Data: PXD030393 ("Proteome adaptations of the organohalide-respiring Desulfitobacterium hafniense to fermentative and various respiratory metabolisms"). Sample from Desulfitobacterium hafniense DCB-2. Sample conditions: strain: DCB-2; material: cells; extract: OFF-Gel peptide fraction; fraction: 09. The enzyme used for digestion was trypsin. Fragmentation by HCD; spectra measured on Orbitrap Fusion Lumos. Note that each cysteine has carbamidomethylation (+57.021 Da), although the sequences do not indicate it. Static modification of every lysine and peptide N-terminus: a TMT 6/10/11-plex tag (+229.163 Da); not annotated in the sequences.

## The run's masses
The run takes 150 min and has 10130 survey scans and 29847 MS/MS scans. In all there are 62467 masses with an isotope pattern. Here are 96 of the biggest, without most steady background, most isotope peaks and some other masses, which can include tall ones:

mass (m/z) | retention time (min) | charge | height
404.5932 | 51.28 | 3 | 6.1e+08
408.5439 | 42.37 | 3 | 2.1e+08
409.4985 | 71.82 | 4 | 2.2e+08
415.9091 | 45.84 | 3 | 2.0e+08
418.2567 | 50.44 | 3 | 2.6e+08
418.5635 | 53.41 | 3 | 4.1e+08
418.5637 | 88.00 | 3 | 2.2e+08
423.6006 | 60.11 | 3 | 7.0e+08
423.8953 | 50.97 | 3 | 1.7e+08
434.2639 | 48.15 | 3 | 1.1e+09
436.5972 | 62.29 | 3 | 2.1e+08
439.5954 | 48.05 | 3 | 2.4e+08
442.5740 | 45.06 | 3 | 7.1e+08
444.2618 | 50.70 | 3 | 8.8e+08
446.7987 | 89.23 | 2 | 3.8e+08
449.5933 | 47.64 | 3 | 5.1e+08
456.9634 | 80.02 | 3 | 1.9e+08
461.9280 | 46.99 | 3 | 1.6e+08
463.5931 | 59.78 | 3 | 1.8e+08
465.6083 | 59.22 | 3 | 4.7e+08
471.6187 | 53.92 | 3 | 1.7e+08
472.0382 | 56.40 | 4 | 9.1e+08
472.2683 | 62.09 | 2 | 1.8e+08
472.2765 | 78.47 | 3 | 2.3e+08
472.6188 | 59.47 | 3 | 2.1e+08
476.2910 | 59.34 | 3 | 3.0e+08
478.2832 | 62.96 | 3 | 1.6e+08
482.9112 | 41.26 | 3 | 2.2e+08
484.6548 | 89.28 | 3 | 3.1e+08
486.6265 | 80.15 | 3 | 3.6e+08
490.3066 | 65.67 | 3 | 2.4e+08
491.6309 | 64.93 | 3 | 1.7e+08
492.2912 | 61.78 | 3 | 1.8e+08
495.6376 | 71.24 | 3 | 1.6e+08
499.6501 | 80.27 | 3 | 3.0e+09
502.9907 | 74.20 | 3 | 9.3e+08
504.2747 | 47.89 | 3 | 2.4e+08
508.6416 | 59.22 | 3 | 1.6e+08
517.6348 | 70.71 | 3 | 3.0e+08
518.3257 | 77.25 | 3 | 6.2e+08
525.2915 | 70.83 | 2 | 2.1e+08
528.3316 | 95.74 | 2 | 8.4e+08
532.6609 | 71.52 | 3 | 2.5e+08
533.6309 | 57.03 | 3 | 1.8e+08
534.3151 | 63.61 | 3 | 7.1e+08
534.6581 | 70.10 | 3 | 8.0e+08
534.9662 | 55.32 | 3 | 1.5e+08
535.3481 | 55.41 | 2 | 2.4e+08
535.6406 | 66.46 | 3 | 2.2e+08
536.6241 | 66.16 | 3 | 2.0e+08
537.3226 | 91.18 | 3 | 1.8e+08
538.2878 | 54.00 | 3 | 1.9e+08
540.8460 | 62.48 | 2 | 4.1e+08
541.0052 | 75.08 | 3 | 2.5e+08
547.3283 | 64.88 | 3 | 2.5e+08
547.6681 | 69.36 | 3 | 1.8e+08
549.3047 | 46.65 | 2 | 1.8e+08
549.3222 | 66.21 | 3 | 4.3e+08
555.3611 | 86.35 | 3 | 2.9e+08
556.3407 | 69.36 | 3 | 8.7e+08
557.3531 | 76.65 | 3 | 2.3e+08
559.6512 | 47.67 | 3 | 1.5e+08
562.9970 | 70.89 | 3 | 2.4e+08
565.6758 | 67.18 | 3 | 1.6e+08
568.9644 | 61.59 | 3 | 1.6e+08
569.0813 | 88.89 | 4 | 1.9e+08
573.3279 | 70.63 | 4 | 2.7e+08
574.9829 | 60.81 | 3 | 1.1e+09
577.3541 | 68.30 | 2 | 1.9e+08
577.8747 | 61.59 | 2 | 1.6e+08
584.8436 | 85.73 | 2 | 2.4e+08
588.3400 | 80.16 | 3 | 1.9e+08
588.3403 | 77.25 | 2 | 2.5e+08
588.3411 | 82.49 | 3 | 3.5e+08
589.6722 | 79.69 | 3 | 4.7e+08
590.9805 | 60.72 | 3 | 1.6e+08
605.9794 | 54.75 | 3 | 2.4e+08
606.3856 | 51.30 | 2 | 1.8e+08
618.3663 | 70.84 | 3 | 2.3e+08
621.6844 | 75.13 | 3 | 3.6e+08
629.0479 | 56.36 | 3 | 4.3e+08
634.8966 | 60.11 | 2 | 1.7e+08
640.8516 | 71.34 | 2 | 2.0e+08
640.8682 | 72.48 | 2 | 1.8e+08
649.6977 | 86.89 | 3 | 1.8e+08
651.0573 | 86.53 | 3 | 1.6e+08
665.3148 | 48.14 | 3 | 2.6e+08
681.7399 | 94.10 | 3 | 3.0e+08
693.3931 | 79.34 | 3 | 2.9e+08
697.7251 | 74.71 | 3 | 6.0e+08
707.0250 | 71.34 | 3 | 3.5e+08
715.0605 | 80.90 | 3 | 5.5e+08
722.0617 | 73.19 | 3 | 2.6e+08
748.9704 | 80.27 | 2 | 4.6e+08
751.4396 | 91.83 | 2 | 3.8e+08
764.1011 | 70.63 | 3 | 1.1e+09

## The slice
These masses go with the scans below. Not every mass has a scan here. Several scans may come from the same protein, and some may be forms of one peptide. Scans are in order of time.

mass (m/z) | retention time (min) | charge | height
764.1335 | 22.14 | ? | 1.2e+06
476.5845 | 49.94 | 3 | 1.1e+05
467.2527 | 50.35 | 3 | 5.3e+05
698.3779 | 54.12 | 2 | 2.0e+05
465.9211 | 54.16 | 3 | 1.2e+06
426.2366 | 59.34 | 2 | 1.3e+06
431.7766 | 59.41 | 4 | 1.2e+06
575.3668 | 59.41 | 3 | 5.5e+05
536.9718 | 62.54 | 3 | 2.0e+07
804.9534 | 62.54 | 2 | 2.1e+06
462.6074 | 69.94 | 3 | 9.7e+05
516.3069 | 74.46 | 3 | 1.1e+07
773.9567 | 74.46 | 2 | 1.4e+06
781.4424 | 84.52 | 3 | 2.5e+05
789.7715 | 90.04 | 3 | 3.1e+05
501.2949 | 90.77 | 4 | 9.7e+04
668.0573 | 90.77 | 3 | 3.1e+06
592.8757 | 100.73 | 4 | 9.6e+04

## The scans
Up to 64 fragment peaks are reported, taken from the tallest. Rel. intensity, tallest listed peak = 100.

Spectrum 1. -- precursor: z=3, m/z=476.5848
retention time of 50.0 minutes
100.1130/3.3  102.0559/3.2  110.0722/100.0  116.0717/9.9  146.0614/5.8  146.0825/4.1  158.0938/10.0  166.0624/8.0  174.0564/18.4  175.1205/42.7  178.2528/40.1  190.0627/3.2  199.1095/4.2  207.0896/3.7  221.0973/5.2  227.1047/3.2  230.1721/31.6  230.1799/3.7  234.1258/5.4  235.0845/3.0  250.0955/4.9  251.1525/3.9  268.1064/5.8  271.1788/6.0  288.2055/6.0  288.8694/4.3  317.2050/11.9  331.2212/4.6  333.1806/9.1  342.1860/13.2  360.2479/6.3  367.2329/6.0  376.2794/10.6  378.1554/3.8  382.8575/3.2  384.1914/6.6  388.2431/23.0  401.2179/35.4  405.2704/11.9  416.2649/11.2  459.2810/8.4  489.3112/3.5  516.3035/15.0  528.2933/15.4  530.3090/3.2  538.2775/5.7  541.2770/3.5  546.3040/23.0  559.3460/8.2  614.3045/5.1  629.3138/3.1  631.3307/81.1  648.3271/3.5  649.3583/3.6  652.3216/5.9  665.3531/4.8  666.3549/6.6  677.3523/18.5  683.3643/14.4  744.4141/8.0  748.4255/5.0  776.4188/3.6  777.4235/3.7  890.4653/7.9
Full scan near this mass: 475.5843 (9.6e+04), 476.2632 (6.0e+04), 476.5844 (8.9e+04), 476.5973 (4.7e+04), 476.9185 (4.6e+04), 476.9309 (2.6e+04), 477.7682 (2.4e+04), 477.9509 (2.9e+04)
Fragment matches:
175.1205 y_1 +R
401.2179 y_3 +PE
538.2775 y_4 +H
652.3216 y_5 +N
331.2212 b_1 +T
459.2810 b_2 +Q
677.3523 b_3 +W[Dioxidation]
776.4188 b_4 +V
890.4653 b_5 +N
158.0938 y_1-NH3
384.1914 y_3-NH3
649.3583 a_3
748.4255 a_4
102.0559 imm. E
110.0722 imm. H
230.1721 whole tag
Sequences that fit:
#1 TQW[Dioxidation]VNHPER (prob. 90%)
Source protein: Molybdopterin oxidoreductase (Dhaf_3471, B8FQ28)

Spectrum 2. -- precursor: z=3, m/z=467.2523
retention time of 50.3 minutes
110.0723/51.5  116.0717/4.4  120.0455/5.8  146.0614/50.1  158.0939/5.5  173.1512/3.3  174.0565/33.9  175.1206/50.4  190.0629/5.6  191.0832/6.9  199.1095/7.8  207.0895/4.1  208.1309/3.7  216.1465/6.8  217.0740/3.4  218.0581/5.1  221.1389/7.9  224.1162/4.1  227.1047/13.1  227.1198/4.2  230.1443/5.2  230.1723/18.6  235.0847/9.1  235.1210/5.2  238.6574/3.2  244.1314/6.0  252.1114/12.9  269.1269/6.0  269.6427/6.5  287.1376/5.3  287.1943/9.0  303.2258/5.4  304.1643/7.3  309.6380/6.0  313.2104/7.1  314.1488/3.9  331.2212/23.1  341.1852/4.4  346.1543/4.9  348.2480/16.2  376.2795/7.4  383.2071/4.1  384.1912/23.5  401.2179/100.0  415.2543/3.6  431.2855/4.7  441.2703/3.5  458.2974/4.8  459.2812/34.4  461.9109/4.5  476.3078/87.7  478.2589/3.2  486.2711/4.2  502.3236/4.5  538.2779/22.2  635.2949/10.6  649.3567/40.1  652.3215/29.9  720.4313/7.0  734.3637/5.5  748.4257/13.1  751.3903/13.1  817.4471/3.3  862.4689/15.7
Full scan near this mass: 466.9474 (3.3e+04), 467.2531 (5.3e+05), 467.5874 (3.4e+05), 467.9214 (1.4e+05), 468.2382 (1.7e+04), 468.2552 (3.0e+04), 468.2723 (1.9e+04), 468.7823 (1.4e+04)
Against scan 1, the neutral mass is about 28.00 Da lighter. Shared peaks include scan 1's b_1, b_2, y_1, y_3, y_4 and y_5. Moved by the same mass: that scan's b_3 to 649.3567, b_4 to 748.4257, b_5 to 862.4689.
Fragment matches:
175.1206 y_1 +R
304.1643 y_2 +E
401.2179 y_3 +P
538.2779 y_4 +H
269.6427 y_4++
652.3215 y_5 +N
751.3903 y_6 +V
331.2212 b_1 +T
459.2812 b_2 +Q
649.3567 b_3 +W[Trp->Kynurenin]
748.4257 b_4 +V
862.4689 b_5 +N
158.0939 y_1-NH3
287.1376 y_2-NH3
383.2071 y_3-H2O
384.1912 y_3-NH3
635.2949 y_5-NH3
734.3637 y_6-NH3
441.2703 b_2-H2O
303.2258 a_1
431.2855 a_2
720.4313 a_4
199.1095 int. PE-CO
224.1162 int. NH-CO
227.1047 int. PE
235.1210 int. HP
252.1114 int. NH
110.0723 imm. H
230.1723 whole tag
Sequences that fit:
#1 TQW[Trp->Kynurenin]VNHPER (prob. 90%)
Source protein: Molybdopterin oxidoreductase (Dhaf_3471, B8FQ28)

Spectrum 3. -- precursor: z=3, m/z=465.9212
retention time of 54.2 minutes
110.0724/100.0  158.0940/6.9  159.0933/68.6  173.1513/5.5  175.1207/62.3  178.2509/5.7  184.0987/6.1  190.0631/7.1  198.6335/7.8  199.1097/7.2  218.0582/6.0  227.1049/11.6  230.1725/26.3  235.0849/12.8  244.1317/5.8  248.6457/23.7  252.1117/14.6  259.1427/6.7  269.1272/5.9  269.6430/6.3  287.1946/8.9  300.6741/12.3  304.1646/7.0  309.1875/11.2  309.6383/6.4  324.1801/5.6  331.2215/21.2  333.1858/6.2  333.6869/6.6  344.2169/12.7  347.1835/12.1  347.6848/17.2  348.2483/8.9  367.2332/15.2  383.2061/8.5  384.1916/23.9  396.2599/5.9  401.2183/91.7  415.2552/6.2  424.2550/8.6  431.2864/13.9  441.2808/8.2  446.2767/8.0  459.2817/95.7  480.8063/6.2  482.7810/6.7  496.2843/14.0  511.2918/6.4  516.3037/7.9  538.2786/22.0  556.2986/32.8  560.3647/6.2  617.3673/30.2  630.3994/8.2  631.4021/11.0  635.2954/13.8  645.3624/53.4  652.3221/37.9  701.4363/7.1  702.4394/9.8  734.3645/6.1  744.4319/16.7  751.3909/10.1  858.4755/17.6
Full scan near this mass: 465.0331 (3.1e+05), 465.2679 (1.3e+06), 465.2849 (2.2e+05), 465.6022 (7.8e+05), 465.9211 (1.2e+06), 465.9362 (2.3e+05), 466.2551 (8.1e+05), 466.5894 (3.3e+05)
Compared with scan 2, the neutral mass is about 3.99 Da lighter. Recurring here: that scan's b_2, y_1, y_2, y_3, y_4, y_4++, y_5 and y_6. Shifted by that mass: scan 2's b_3 to 645.3624, b_4 to 744.4319, b_5 to 858.4755.
Fragment matches:
175.1207 y_1 +R
304.1646 y_2 +E
401.2183 y_3 +P
538.2786 y_4 +H
269.6430 y_4++
652.3221 y_5 +N
751.3909 y_6 +V
331.2215 b_1 +T
459.2817 b_2 +Q
645.3624 b_3 +W
744.4319 b_4 +V
858.4755 b_5 +N
158.0940 y_1-NH3
383.2061 y_3-H2O
384.1916 y_3-NH3
635.2954 y_5-NH3
734.3645 y_6-NH3
431.2864 a_2
617.3673 a_3
199.1097 int. PE-CO
227.1049 int. PE
252.1117 int. NH
110.0724 imm. H
159.0933 imm. W
230.1725 whole tag
Sequences that fit:
#1 TQWVNHPER (prob. 99%)
Source protein: Molybdopterin oxidoreductase (Dhaf_3471, B8FQ28)

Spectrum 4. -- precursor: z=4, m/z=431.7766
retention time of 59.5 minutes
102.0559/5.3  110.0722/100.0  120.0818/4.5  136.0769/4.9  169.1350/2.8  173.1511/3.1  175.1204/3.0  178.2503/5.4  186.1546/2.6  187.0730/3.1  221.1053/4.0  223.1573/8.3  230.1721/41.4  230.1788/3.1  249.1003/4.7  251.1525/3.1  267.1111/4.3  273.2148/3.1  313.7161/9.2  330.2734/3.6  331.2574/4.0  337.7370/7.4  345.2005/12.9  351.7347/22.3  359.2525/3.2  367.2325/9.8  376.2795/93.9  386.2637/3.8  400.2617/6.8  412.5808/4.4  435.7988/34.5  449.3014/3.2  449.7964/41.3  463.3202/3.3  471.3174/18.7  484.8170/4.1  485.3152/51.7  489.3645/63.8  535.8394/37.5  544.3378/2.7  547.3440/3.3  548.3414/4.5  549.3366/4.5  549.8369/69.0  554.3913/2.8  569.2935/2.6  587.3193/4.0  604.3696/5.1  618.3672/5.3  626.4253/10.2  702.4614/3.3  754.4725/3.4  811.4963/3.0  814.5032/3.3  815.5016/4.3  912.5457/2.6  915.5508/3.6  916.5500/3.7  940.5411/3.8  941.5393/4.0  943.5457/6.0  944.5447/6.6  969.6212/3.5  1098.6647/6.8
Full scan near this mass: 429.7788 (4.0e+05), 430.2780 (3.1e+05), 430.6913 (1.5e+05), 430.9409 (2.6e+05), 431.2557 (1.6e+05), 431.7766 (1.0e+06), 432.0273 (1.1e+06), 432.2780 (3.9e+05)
Fragment matches:
376.2795 y_1 +K
489.3645 y_2 +I
626.4253 y_3 +H
313.7161 y_3++
345.2005 b_1 +D
702.4614 b_2 +K
351.7347 b_2++
400.2617 b_3++ +P
449.7964 b_4++ +V
969.6212 b_5 +A
485.3152 b_5++
1098.6647 b_6 +E
549.8369 b_6++
618.3672 b_7++ +H
412.5808 b_7+++
359.2525 y_1-NH3
223.1573 int. HI-CO
249.1003 int. EH-H2O
251.1525 int. HI
267.1111 int. EH
554.3913 int. KPV
102.0559 imm. E
110.0722 imm. H
230.1721 whole tag
Sequences that fit:
#1 DKPVAEHIK (prob. 99%)
Source protein: Molybdopterin oxidoreductase (Dhaf_3471, B8FQ28)

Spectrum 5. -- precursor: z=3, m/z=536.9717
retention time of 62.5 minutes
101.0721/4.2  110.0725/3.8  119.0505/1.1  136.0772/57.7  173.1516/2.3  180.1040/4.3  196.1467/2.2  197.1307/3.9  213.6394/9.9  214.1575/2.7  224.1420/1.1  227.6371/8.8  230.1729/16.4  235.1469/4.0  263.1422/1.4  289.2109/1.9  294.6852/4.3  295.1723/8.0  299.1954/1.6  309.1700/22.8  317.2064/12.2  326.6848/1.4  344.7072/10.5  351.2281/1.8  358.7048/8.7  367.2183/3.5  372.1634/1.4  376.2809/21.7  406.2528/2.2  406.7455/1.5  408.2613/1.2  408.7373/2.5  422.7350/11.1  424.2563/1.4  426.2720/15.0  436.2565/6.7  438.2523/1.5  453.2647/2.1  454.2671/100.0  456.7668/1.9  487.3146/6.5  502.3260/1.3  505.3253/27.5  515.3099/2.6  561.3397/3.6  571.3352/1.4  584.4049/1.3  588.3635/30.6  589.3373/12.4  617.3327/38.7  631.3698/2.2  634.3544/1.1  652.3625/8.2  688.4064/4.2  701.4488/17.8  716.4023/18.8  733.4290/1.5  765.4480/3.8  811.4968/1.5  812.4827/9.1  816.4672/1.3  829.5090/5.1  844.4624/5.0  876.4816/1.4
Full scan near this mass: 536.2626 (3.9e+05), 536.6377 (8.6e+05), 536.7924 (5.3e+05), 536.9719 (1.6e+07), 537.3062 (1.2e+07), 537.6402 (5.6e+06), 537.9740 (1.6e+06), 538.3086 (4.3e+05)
Fragment matches:
376.2809 y_1 +K
505.3253 y_2 +E
652.3625 y_3 +M[Oxidation]
326.6848 y_3++
765.4480 y_4 +L
317.2064 b_1 +S
454.2671 b_2 +H
227.6371 b_2++
617.3327 b_3 +Y
309.1700 b_3++
716.4023 b_4 +V
358.7048 b_4++
844.4624 b_5 +Q
422.7350 b_5++
487.3146 y_2-H2O
588.3635 y_3-CH4SO
634.3544 y_3-H2O
294.6852 y_3-CH4SO++
701.4488 y_4-CH4SO
829.5090 y_5-CH4SO
876.4816 y_5-NH3
438.2523 y_5-H2O++
436.2565 b_2-H2O
289.2109 a_1
426.2720 a_2
589.3373 a_3
688.4064 a_4
816.4672 a_5
235.1469 int. YV-CO
263.1422 int. YV
101.0721 imm. Q
110.0725 imm. H
136.0772 imm. Y
230.1729 whole tag
Sequences that fit:
#1 SHYVQLM[Oxidation]EK (prob. 99%)
Source protein: Molybdopterin oxidoreductase (Dhaf_3471, B8FQ28)

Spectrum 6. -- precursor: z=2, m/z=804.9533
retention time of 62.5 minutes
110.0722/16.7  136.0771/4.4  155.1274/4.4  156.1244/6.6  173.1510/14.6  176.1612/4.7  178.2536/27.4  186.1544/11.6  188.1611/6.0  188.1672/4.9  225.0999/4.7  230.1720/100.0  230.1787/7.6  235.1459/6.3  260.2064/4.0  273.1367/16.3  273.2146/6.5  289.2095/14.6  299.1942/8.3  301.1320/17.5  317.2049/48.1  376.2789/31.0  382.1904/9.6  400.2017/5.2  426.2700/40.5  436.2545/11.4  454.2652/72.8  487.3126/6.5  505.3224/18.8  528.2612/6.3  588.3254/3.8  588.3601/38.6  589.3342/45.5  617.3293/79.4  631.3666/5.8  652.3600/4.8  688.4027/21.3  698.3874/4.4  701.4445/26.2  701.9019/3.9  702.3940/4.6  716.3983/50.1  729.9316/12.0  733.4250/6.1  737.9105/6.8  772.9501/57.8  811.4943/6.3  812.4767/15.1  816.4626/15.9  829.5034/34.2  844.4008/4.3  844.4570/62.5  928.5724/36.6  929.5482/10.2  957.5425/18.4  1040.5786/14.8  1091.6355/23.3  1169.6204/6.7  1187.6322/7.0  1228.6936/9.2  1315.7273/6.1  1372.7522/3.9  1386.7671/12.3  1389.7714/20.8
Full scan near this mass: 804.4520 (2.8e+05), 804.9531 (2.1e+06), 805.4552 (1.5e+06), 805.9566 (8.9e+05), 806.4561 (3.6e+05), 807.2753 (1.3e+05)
The same neutral mass as scan 5, in a different charge state and at about the same time. Shared peaks include that scan's b_1, b_2, b_3, b_4, b_5, y_1, y_2 and y_3.
Fragment matches:
376.2789 y_1 +K
505.3224 y_2 +E
652.3600 y_3 +M[Oxidation]
317.2049 b_1 +S
454.2652 b_2 +H
617.3293 b_3 +Y
716.3983 b_4 +V
844.4570 b_5 +Q
957.5425 b_6 +L
487.3126 y_2-H2O
588.3601 y_3-CH4SO
701.4445 y_4-CH4SO
829.5034 y_5-CH4SO
928.5724 y_6-CH4SO
1091.6355 y_7-CH4SO
1228.6936 y_8-CH4SO
436.2545 b_2-H2O
698.3874 b_4-H2O
1040.5786 b_7-CH4SO
1169.6204 b_8-CH4SO
289.2095 a_1
426.2700 a_2
589.3342 a_3
688.4027 a_4
816.4626 a_5
929.5482 a_6
772.9501 p-CH4SO++
273.1367 int. HY-CO
301.1320 int. HY
400.2017 int. HYV
528.2612 int. HYVQ
110.0722 imm. H
136.0771 imm. Y
230.1720 whole tag
Sequences that fit:
#1 SHYVQLM[Oxidation]EK (prob. 99%)
Source protein: Molybdopterin oxidoreductase (Dhaf_3471, B8FQ28)

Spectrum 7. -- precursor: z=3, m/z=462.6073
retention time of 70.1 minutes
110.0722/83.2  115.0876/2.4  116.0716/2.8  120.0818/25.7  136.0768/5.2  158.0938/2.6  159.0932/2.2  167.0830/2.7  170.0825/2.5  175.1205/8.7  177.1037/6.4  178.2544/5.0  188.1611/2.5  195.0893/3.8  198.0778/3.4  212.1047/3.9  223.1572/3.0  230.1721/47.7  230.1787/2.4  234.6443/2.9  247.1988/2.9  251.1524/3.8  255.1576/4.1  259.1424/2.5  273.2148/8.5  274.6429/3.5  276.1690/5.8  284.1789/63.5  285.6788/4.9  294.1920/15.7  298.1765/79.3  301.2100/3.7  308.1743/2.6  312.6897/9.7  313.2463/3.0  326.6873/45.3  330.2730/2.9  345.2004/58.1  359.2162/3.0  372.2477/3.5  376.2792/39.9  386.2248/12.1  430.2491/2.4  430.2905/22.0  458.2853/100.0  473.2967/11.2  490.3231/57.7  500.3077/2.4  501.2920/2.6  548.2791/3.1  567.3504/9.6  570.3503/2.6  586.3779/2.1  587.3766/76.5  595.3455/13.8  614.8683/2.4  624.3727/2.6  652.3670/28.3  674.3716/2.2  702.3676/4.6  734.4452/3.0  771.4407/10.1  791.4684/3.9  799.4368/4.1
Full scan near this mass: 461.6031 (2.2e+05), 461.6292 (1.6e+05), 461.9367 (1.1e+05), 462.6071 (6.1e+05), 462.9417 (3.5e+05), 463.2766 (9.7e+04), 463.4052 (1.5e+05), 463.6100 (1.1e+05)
Fragment matches:
376.2792 y_1 +K
490.3231 y_2 +N
587.3766 y_3 +P
294.1920 y_3++
734.4452 y_4 +F
791.4684 y_5 +G
345.2004 b_1 +D
458.2853 b_2 +L
595.3455 b_3 +H
298.1765 b_3++
652.3670 b_4 +G
326.6873 b_4++
799.4368 b_5 +F
473.2967 y_2-NH3
570.3503 y_3-NH3
285.6788 y_3-NH3++
359.2162 y_4-NH3++
430.2905 a_2
567.3504 a_3
624.3727 a_4
771.4407 a_5
195.0893 int. HG
212.1047 int. PN
223.1572 int. LH-CO
251.1524 int. LH
308.1743 int. LHG
110.0722 imm. H
120.0818 imm. F
230.1721 whole tag
Sequences that fit:
#1 DLHGFPNK (prob. 99%)
Source protein: Thioredoxin (Dhaf_1823, B8FQH6)

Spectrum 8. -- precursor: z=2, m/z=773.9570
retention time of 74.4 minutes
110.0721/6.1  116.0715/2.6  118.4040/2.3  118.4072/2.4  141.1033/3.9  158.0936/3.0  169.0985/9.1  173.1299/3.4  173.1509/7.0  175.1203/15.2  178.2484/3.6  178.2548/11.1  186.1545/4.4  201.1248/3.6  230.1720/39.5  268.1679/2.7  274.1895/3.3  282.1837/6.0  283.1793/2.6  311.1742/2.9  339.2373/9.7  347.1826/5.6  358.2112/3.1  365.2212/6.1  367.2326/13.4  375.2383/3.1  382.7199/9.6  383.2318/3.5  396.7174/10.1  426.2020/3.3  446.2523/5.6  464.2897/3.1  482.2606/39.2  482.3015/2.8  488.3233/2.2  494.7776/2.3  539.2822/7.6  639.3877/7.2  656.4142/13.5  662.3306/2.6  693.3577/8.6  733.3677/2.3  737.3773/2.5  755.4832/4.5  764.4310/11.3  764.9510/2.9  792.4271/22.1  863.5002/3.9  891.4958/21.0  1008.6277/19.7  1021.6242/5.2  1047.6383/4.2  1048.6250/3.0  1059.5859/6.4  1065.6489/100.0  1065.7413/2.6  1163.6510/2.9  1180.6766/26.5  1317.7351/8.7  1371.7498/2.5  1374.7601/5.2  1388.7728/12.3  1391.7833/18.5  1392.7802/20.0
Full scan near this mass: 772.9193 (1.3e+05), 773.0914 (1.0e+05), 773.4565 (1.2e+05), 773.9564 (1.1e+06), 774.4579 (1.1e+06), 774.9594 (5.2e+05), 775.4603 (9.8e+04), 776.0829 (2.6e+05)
Fragment matches:
175.1203 y_1 +R
274.1895 y_2 +V
375.2383 y_3 +T
488.3233 y_4 +L
656.4142 y_6 +PA
755.4832 y_7 +V
1008.6277 y_10 +PGV
1065.6489 y_11 +G
1180.6766 y_12 +D
367.2326 b_1 +H
482.2606 b_2 +D
539.2822 b_3 +G
693.3577 b_5 +PG
792.4271 b_6 +V
396.7174 b_6++
891.4958 b_7 +V
446.2523 b_7++
494.7776 b_8++ +P
1059.5859 b_9 +A
158.0936 y_1-NH3
358.2112 y_3-NH3
639.3877 y_6-NH3
1047.6383 y_11-H2O
1048.6250 y_11-NH3
1163.6510 y_12-NH3
339.2373 a_1
764.4310 a_6
863.5002 a_7
764.9510 p-H2O++
141.1033 int. PA-CO
169.0985 int. PA
173.1299 int. TV-CO
201.1248 int. TV
268.1679 int. VPA
282.1837 int. PAL
311.1742 int. GPGV
383.2318 int. PALT
482.3015 int. PALTV
110.0721 imm. H
230.1720 whole tag
Sequences that fit:
#1 HDGPGVVPALTVR (prob. 99%)
Source protein: Molybdopterin oxidoreductase (Dhaf_3471, B8FQ28)

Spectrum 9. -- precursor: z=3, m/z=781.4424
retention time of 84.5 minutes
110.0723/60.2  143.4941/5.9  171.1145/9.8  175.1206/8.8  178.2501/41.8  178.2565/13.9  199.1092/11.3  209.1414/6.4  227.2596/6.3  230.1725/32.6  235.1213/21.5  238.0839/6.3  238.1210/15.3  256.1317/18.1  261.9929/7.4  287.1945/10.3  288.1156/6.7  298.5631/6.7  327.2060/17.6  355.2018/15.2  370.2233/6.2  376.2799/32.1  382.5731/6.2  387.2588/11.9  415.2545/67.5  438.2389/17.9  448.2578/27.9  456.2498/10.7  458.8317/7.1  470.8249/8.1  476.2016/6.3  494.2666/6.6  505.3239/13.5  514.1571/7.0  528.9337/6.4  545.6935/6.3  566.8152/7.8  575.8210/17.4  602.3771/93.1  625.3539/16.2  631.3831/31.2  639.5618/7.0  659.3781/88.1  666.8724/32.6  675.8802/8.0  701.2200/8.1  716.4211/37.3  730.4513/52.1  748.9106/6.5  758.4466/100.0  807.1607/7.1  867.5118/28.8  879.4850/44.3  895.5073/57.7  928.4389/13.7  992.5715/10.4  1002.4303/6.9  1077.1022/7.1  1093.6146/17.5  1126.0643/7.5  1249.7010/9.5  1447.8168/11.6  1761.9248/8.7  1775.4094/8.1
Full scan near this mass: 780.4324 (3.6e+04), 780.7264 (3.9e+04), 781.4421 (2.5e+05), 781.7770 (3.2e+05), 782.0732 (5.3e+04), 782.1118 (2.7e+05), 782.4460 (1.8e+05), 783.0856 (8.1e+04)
Fragment matches:
376.2799 y_1 +K
505.3239 y_2 +E
602.3771 y_3 +P
716.4211 y_4 +N
879.4850 y_5 +Y
992.5715 y_6 +I
1447.8168 y_11
287.1945 b_1 +G
415.2545 b_2 +Q
659.3781 b_4 +PF
758.4466 b_5 +V
895.5073 b_6 +H
448.2578 b_6++
1093.6146 b_8 +PT
575.8210 b_9++ +G
1249.7010 b_10 +V
625.3539 b_10++
675.8802 b_11++ +T
566.8152 b_9-H2O++
666.8724 b_11-H2O++
387.2588 a_2
631.3831 a_4
730.4513 a_5
867.5118 a_6
171.1145 int. PT-CO
199.1092 int. PT
235.1213 int. HP
238.1210 int. PTG-H2O
256.1317 int. PTG
355.2018 int. PTGV
456.2498 int. PTGVT
110.0723 imm. H
230.1725 whole tag
Sequences that fit:
#1 GQPFVHPTGVTIYNPEK (prob. 99%)
Source protein: a variant or close relative of Thioredoxin (Dhaf_1823, B8FQH6)

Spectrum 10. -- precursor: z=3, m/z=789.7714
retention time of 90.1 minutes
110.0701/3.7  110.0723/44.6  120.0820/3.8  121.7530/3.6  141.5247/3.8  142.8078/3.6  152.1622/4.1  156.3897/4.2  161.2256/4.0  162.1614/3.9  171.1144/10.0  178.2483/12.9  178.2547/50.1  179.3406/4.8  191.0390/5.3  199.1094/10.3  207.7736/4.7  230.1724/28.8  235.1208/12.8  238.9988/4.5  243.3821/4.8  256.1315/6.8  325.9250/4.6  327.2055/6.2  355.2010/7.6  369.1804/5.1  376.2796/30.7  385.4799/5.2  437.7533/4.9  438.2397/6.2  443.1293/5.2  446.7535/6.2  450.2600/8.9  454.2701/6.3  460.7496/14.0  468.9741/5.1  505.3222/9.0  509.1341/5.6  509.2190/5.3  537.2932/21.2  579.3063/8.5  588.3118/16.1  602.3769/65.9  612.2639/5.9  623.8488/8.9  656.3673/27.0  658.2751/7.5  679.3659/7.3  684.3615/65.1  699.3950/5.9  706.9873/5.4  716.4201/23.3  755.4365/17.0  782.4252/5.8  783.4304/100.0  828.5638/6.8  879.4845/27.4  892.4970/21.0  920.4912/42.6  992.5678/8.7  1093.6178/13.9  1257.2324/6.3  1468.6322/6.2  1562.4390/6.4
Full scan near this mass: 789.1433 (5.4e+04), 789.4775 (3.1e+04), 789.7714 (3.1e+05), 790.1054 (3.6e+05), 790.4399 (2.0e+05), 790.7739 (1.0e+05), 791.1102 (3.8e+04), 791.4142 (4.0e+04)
Fragment matches:
376.2796 y_1 +K
505.3222 y_2 +E
602.3769 y_3 +P
716.4201 y_4 +N
879.4845 y_5 +Y
992.5678 y_6 +L
1093.6178 y_7 +T
450.2600 b_2 +GY
537.2932 b_3 +S
684.3615 b_4 +F
783.4304 b_5 +V
920.4912 b_6 +H
460.7496 b_6++
588.3118 b_9++ +PTG
699.3950 y_4-NH3
579.3063 b_9-H2O++
679.3659 b_11-H2O++
656.3673 a_4
755.4365 a_5
892.4970 a_6
171.1144 int. PT-CO
199.1094 int. PT
235.1208 int. HP
256.1315 int. PTG
355.2010 int. PTGV
110.0723 imm. H
120.0820 imm. F
230.1724 whole tag
Sequences that fit:
#1 GYSFVHPTGVTLYNPEK (prob. 99%)
Source protein: Thioredoxin (Dhaf_1823, B8FQH6)

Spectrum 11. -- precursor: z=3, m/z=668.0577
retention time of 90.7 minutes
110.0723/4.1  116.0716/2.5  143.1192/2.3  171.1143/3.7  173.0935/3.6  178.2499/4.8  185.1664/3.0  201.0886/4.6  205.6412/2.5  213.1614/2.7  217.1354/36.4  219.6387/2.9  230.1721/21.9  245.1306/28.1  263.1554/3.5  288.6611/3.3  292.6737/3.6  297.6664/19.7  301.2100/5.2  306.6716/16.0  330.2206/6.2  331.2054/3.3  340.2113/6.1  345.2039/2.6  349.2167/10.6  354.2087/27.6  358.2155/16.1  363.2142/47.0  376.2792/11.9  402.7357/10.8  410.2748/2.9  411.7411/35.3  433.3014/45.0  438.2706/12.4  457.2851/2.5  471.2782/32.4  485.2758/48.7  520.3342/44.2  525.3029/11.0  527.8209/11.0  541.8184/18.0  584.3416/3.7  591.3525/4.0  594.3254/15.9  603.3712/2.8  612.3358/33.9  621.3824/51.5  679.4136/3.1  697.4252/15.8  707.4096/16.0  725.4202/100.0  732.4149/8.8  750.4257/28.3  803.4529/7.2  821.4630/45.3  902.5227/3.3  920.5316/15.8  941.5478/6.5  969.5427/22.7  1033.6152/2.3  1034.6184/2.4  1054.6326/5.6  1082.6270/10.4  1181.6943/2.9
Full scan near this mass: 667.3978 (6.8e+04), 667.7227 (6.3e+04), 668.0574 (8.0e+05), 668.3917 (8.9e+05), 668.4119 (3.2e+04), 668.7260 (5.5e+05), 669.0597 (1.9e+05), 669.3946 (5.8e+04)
Fragment matches:
376.2792 y_1 +K
433.3014 y_2 +G
520.3342 y_3 +S
621.3824 y_4 +T
750.4257 y_5 +E
821.4630 y_6 +A
920.5316 y_7 +V
1033.6152 y_8 +L
301.2100 b_1 +A
438.2706 b_2 +H
219.6387 b_2++
525.3029 b_3 +S
263.1554 b_3++
612.3358 b_4 +S
306.6716 b_4++
725.4202 b_5 +L
363.2142 b_5++
411.7411 b_6++ +P
969.5427 b_7 +F
485.2758 b_7++
1082.6270 b_8 +L
541.8184 b_8++
1181.6943 b_9 +V
591.3525 b_9++
603.3712 y_4-H2O
732.4149 y_5-H2O
803.4529 y_6-H2O
902.5227 y_7-H2O
594.3254 b_4-H2O
297.6664 b_4-H2O++
707.4096 b_5-H2O
354.2087 b_5-H2O++
402.7357 b_6-H2O++
410.2748 a_2
584.3416 a_4
697.4252 a_5
941.5478 a_7
1054.6326 a_8
143.1192 int. VA-CO
171.1143 int. VA
173.0935 int. AE-CO
185.1664 int. LV-CO
201.0886 int. AE
213.1614 int. LV
217.1354 int. PF-CO
245.1306 int. PF
358.2155 int. LPF
457.2851 int. PFLV
110.0723 imm. H
230.1721 whole tag
1034.6184 y_8 iso1
Sequences that fit:
#1 AHSSLPFLVAETSGK (prob. 99%)
Source protein: Molybdopterin oxidoreductase (Dhaf_3471, B8FQ28)

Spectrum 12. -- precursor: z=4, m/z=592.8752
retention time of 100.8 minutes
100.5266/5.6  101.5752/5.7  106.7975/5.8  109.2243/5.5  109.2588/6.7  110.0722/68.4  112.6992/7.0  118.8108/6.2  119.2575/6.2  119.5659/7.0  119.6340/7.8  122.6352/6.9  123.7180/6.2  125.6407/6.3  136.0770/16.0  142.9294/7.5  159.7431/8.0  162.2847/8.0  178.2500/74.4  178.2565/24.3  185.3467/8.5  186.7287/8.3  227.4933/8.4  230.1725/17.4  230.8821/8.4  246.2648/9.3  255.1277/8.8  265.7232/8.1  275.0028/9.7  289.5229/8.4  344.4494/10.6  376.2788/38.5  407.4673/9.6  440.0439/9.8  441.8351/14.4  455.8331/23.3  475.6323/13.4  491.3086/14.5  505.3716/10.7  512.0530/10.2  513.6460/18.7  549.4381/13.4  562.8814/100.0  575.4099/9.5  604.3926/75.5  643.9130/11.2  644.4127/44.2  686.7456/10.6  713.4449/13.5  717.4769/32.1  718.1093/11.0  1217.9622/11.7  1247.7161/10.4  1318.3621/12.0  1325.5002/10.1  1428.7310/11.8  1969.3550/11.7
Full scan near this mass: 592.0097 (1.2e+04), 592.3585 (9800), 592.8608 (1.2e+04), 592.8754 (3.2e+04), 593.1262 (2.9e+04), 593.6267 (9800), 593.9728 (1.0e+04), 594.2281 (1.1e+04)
Fragment matches:
376.2788 y_1 +K
491.3086 y_2 +D
604.3926 y_3 +L
717.4769 y_4 +I
455.8331 b_4++
505.3716 b_5++ +V
562.8814 b_6++ +D
644.4127 b_7++ +Y
475.6323 b_8+++ +H
513.6460 b_9+++ +N
110.0722 imm. H
136.0770 imm. Y
230.1725 whole tag
Sequences that fit:
#1 KLPLVDYHNLILDK (prob. 99%)
Source protein: FAD:protein FMN transferase (Dhaf_1504, B8FP31)

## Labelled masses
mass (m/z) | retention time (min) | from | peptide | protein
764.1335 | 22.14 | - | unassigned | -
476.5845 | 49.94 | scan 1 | TQW[Dioxidation]VNHPER | Molybdopterin oxidoreductase (B8FQ28)
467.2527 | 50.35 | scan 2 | TQW[Trp->Kynurenin]VNHPER | Molybdopterin oxidoreductase (B8FQ28)
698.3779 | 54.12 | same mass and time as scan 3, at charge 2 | TQWVNHPER | Molybdopterin oxidoreductase (B8FQ28)
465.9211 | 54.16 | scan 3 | TQWVNHPER | Molybdopterin oxidoreductase (B8FQ28)
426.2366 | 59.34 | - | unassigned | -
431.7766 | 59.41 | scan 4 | DKPVAEHIK | Molybdopterin oxidoreductase (B8FQ28)
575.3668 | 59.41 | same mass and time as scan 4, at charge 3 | DKPVAEHIK | Molybdopterin oxidoreductase (B8FQ28)
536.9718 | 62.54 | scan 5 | SHYVQLM[Oxidation]EK | Molybdopterin oxidoreductase (B8FQ28)
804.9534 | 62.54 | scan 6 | SHYVQLM[Oxidation]EK | Molybdopterin oxidoreductase (B8FQ28)
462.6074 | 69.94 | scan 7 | DLHGFPNK | Thioredoxin (B8FQH6)
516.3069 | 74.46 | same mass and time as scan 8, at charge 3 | HDGPGVVPALTVR | Molybdopterin oxidoreductase (B8FQ28)
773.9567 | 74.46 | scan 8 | HDGPGVVPALTVR | Molybdopterin oxidoreductase (B8FQ28)
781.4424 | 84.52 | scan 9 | GQPFVHPTGVTIYNPEK | a variant or close relative of Thioredoxin (B8FQH6)
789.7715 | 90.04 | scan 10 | GYSFVHPTGVTLYNPEK | Thioredoxin (B8FQH6)
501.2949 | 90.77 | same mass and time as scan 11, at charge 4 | AHSSLPFLVAETSGK | Molybdopterin oxidoreductase (B8FQ28)
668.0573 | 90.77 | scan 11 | AHSSLPFLVAETSGK | Molybdopterin oxidoreductase (B8FQ28)
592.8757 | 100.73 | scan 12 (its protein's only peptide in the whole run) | KLPLVDYHNLILDK | FAD:protein FMN transferase (B8FP31) (rests on one peptide)

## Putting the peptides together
- Scans 1, 2, 3, 4, 5, 6, 8 and 11: 5 peptides of Molybdopterin oxidoreductase (Dhaf_3471, B8FQ28). These scans cover residues 96-104, 289-303, 328-340, 540-548 and 577-585 of its 778 residues.
- Scans 7, 9 and 10: 3 peptides of Thioredoxin (Dhaf_1823, B8FQH6) or of its close relatives.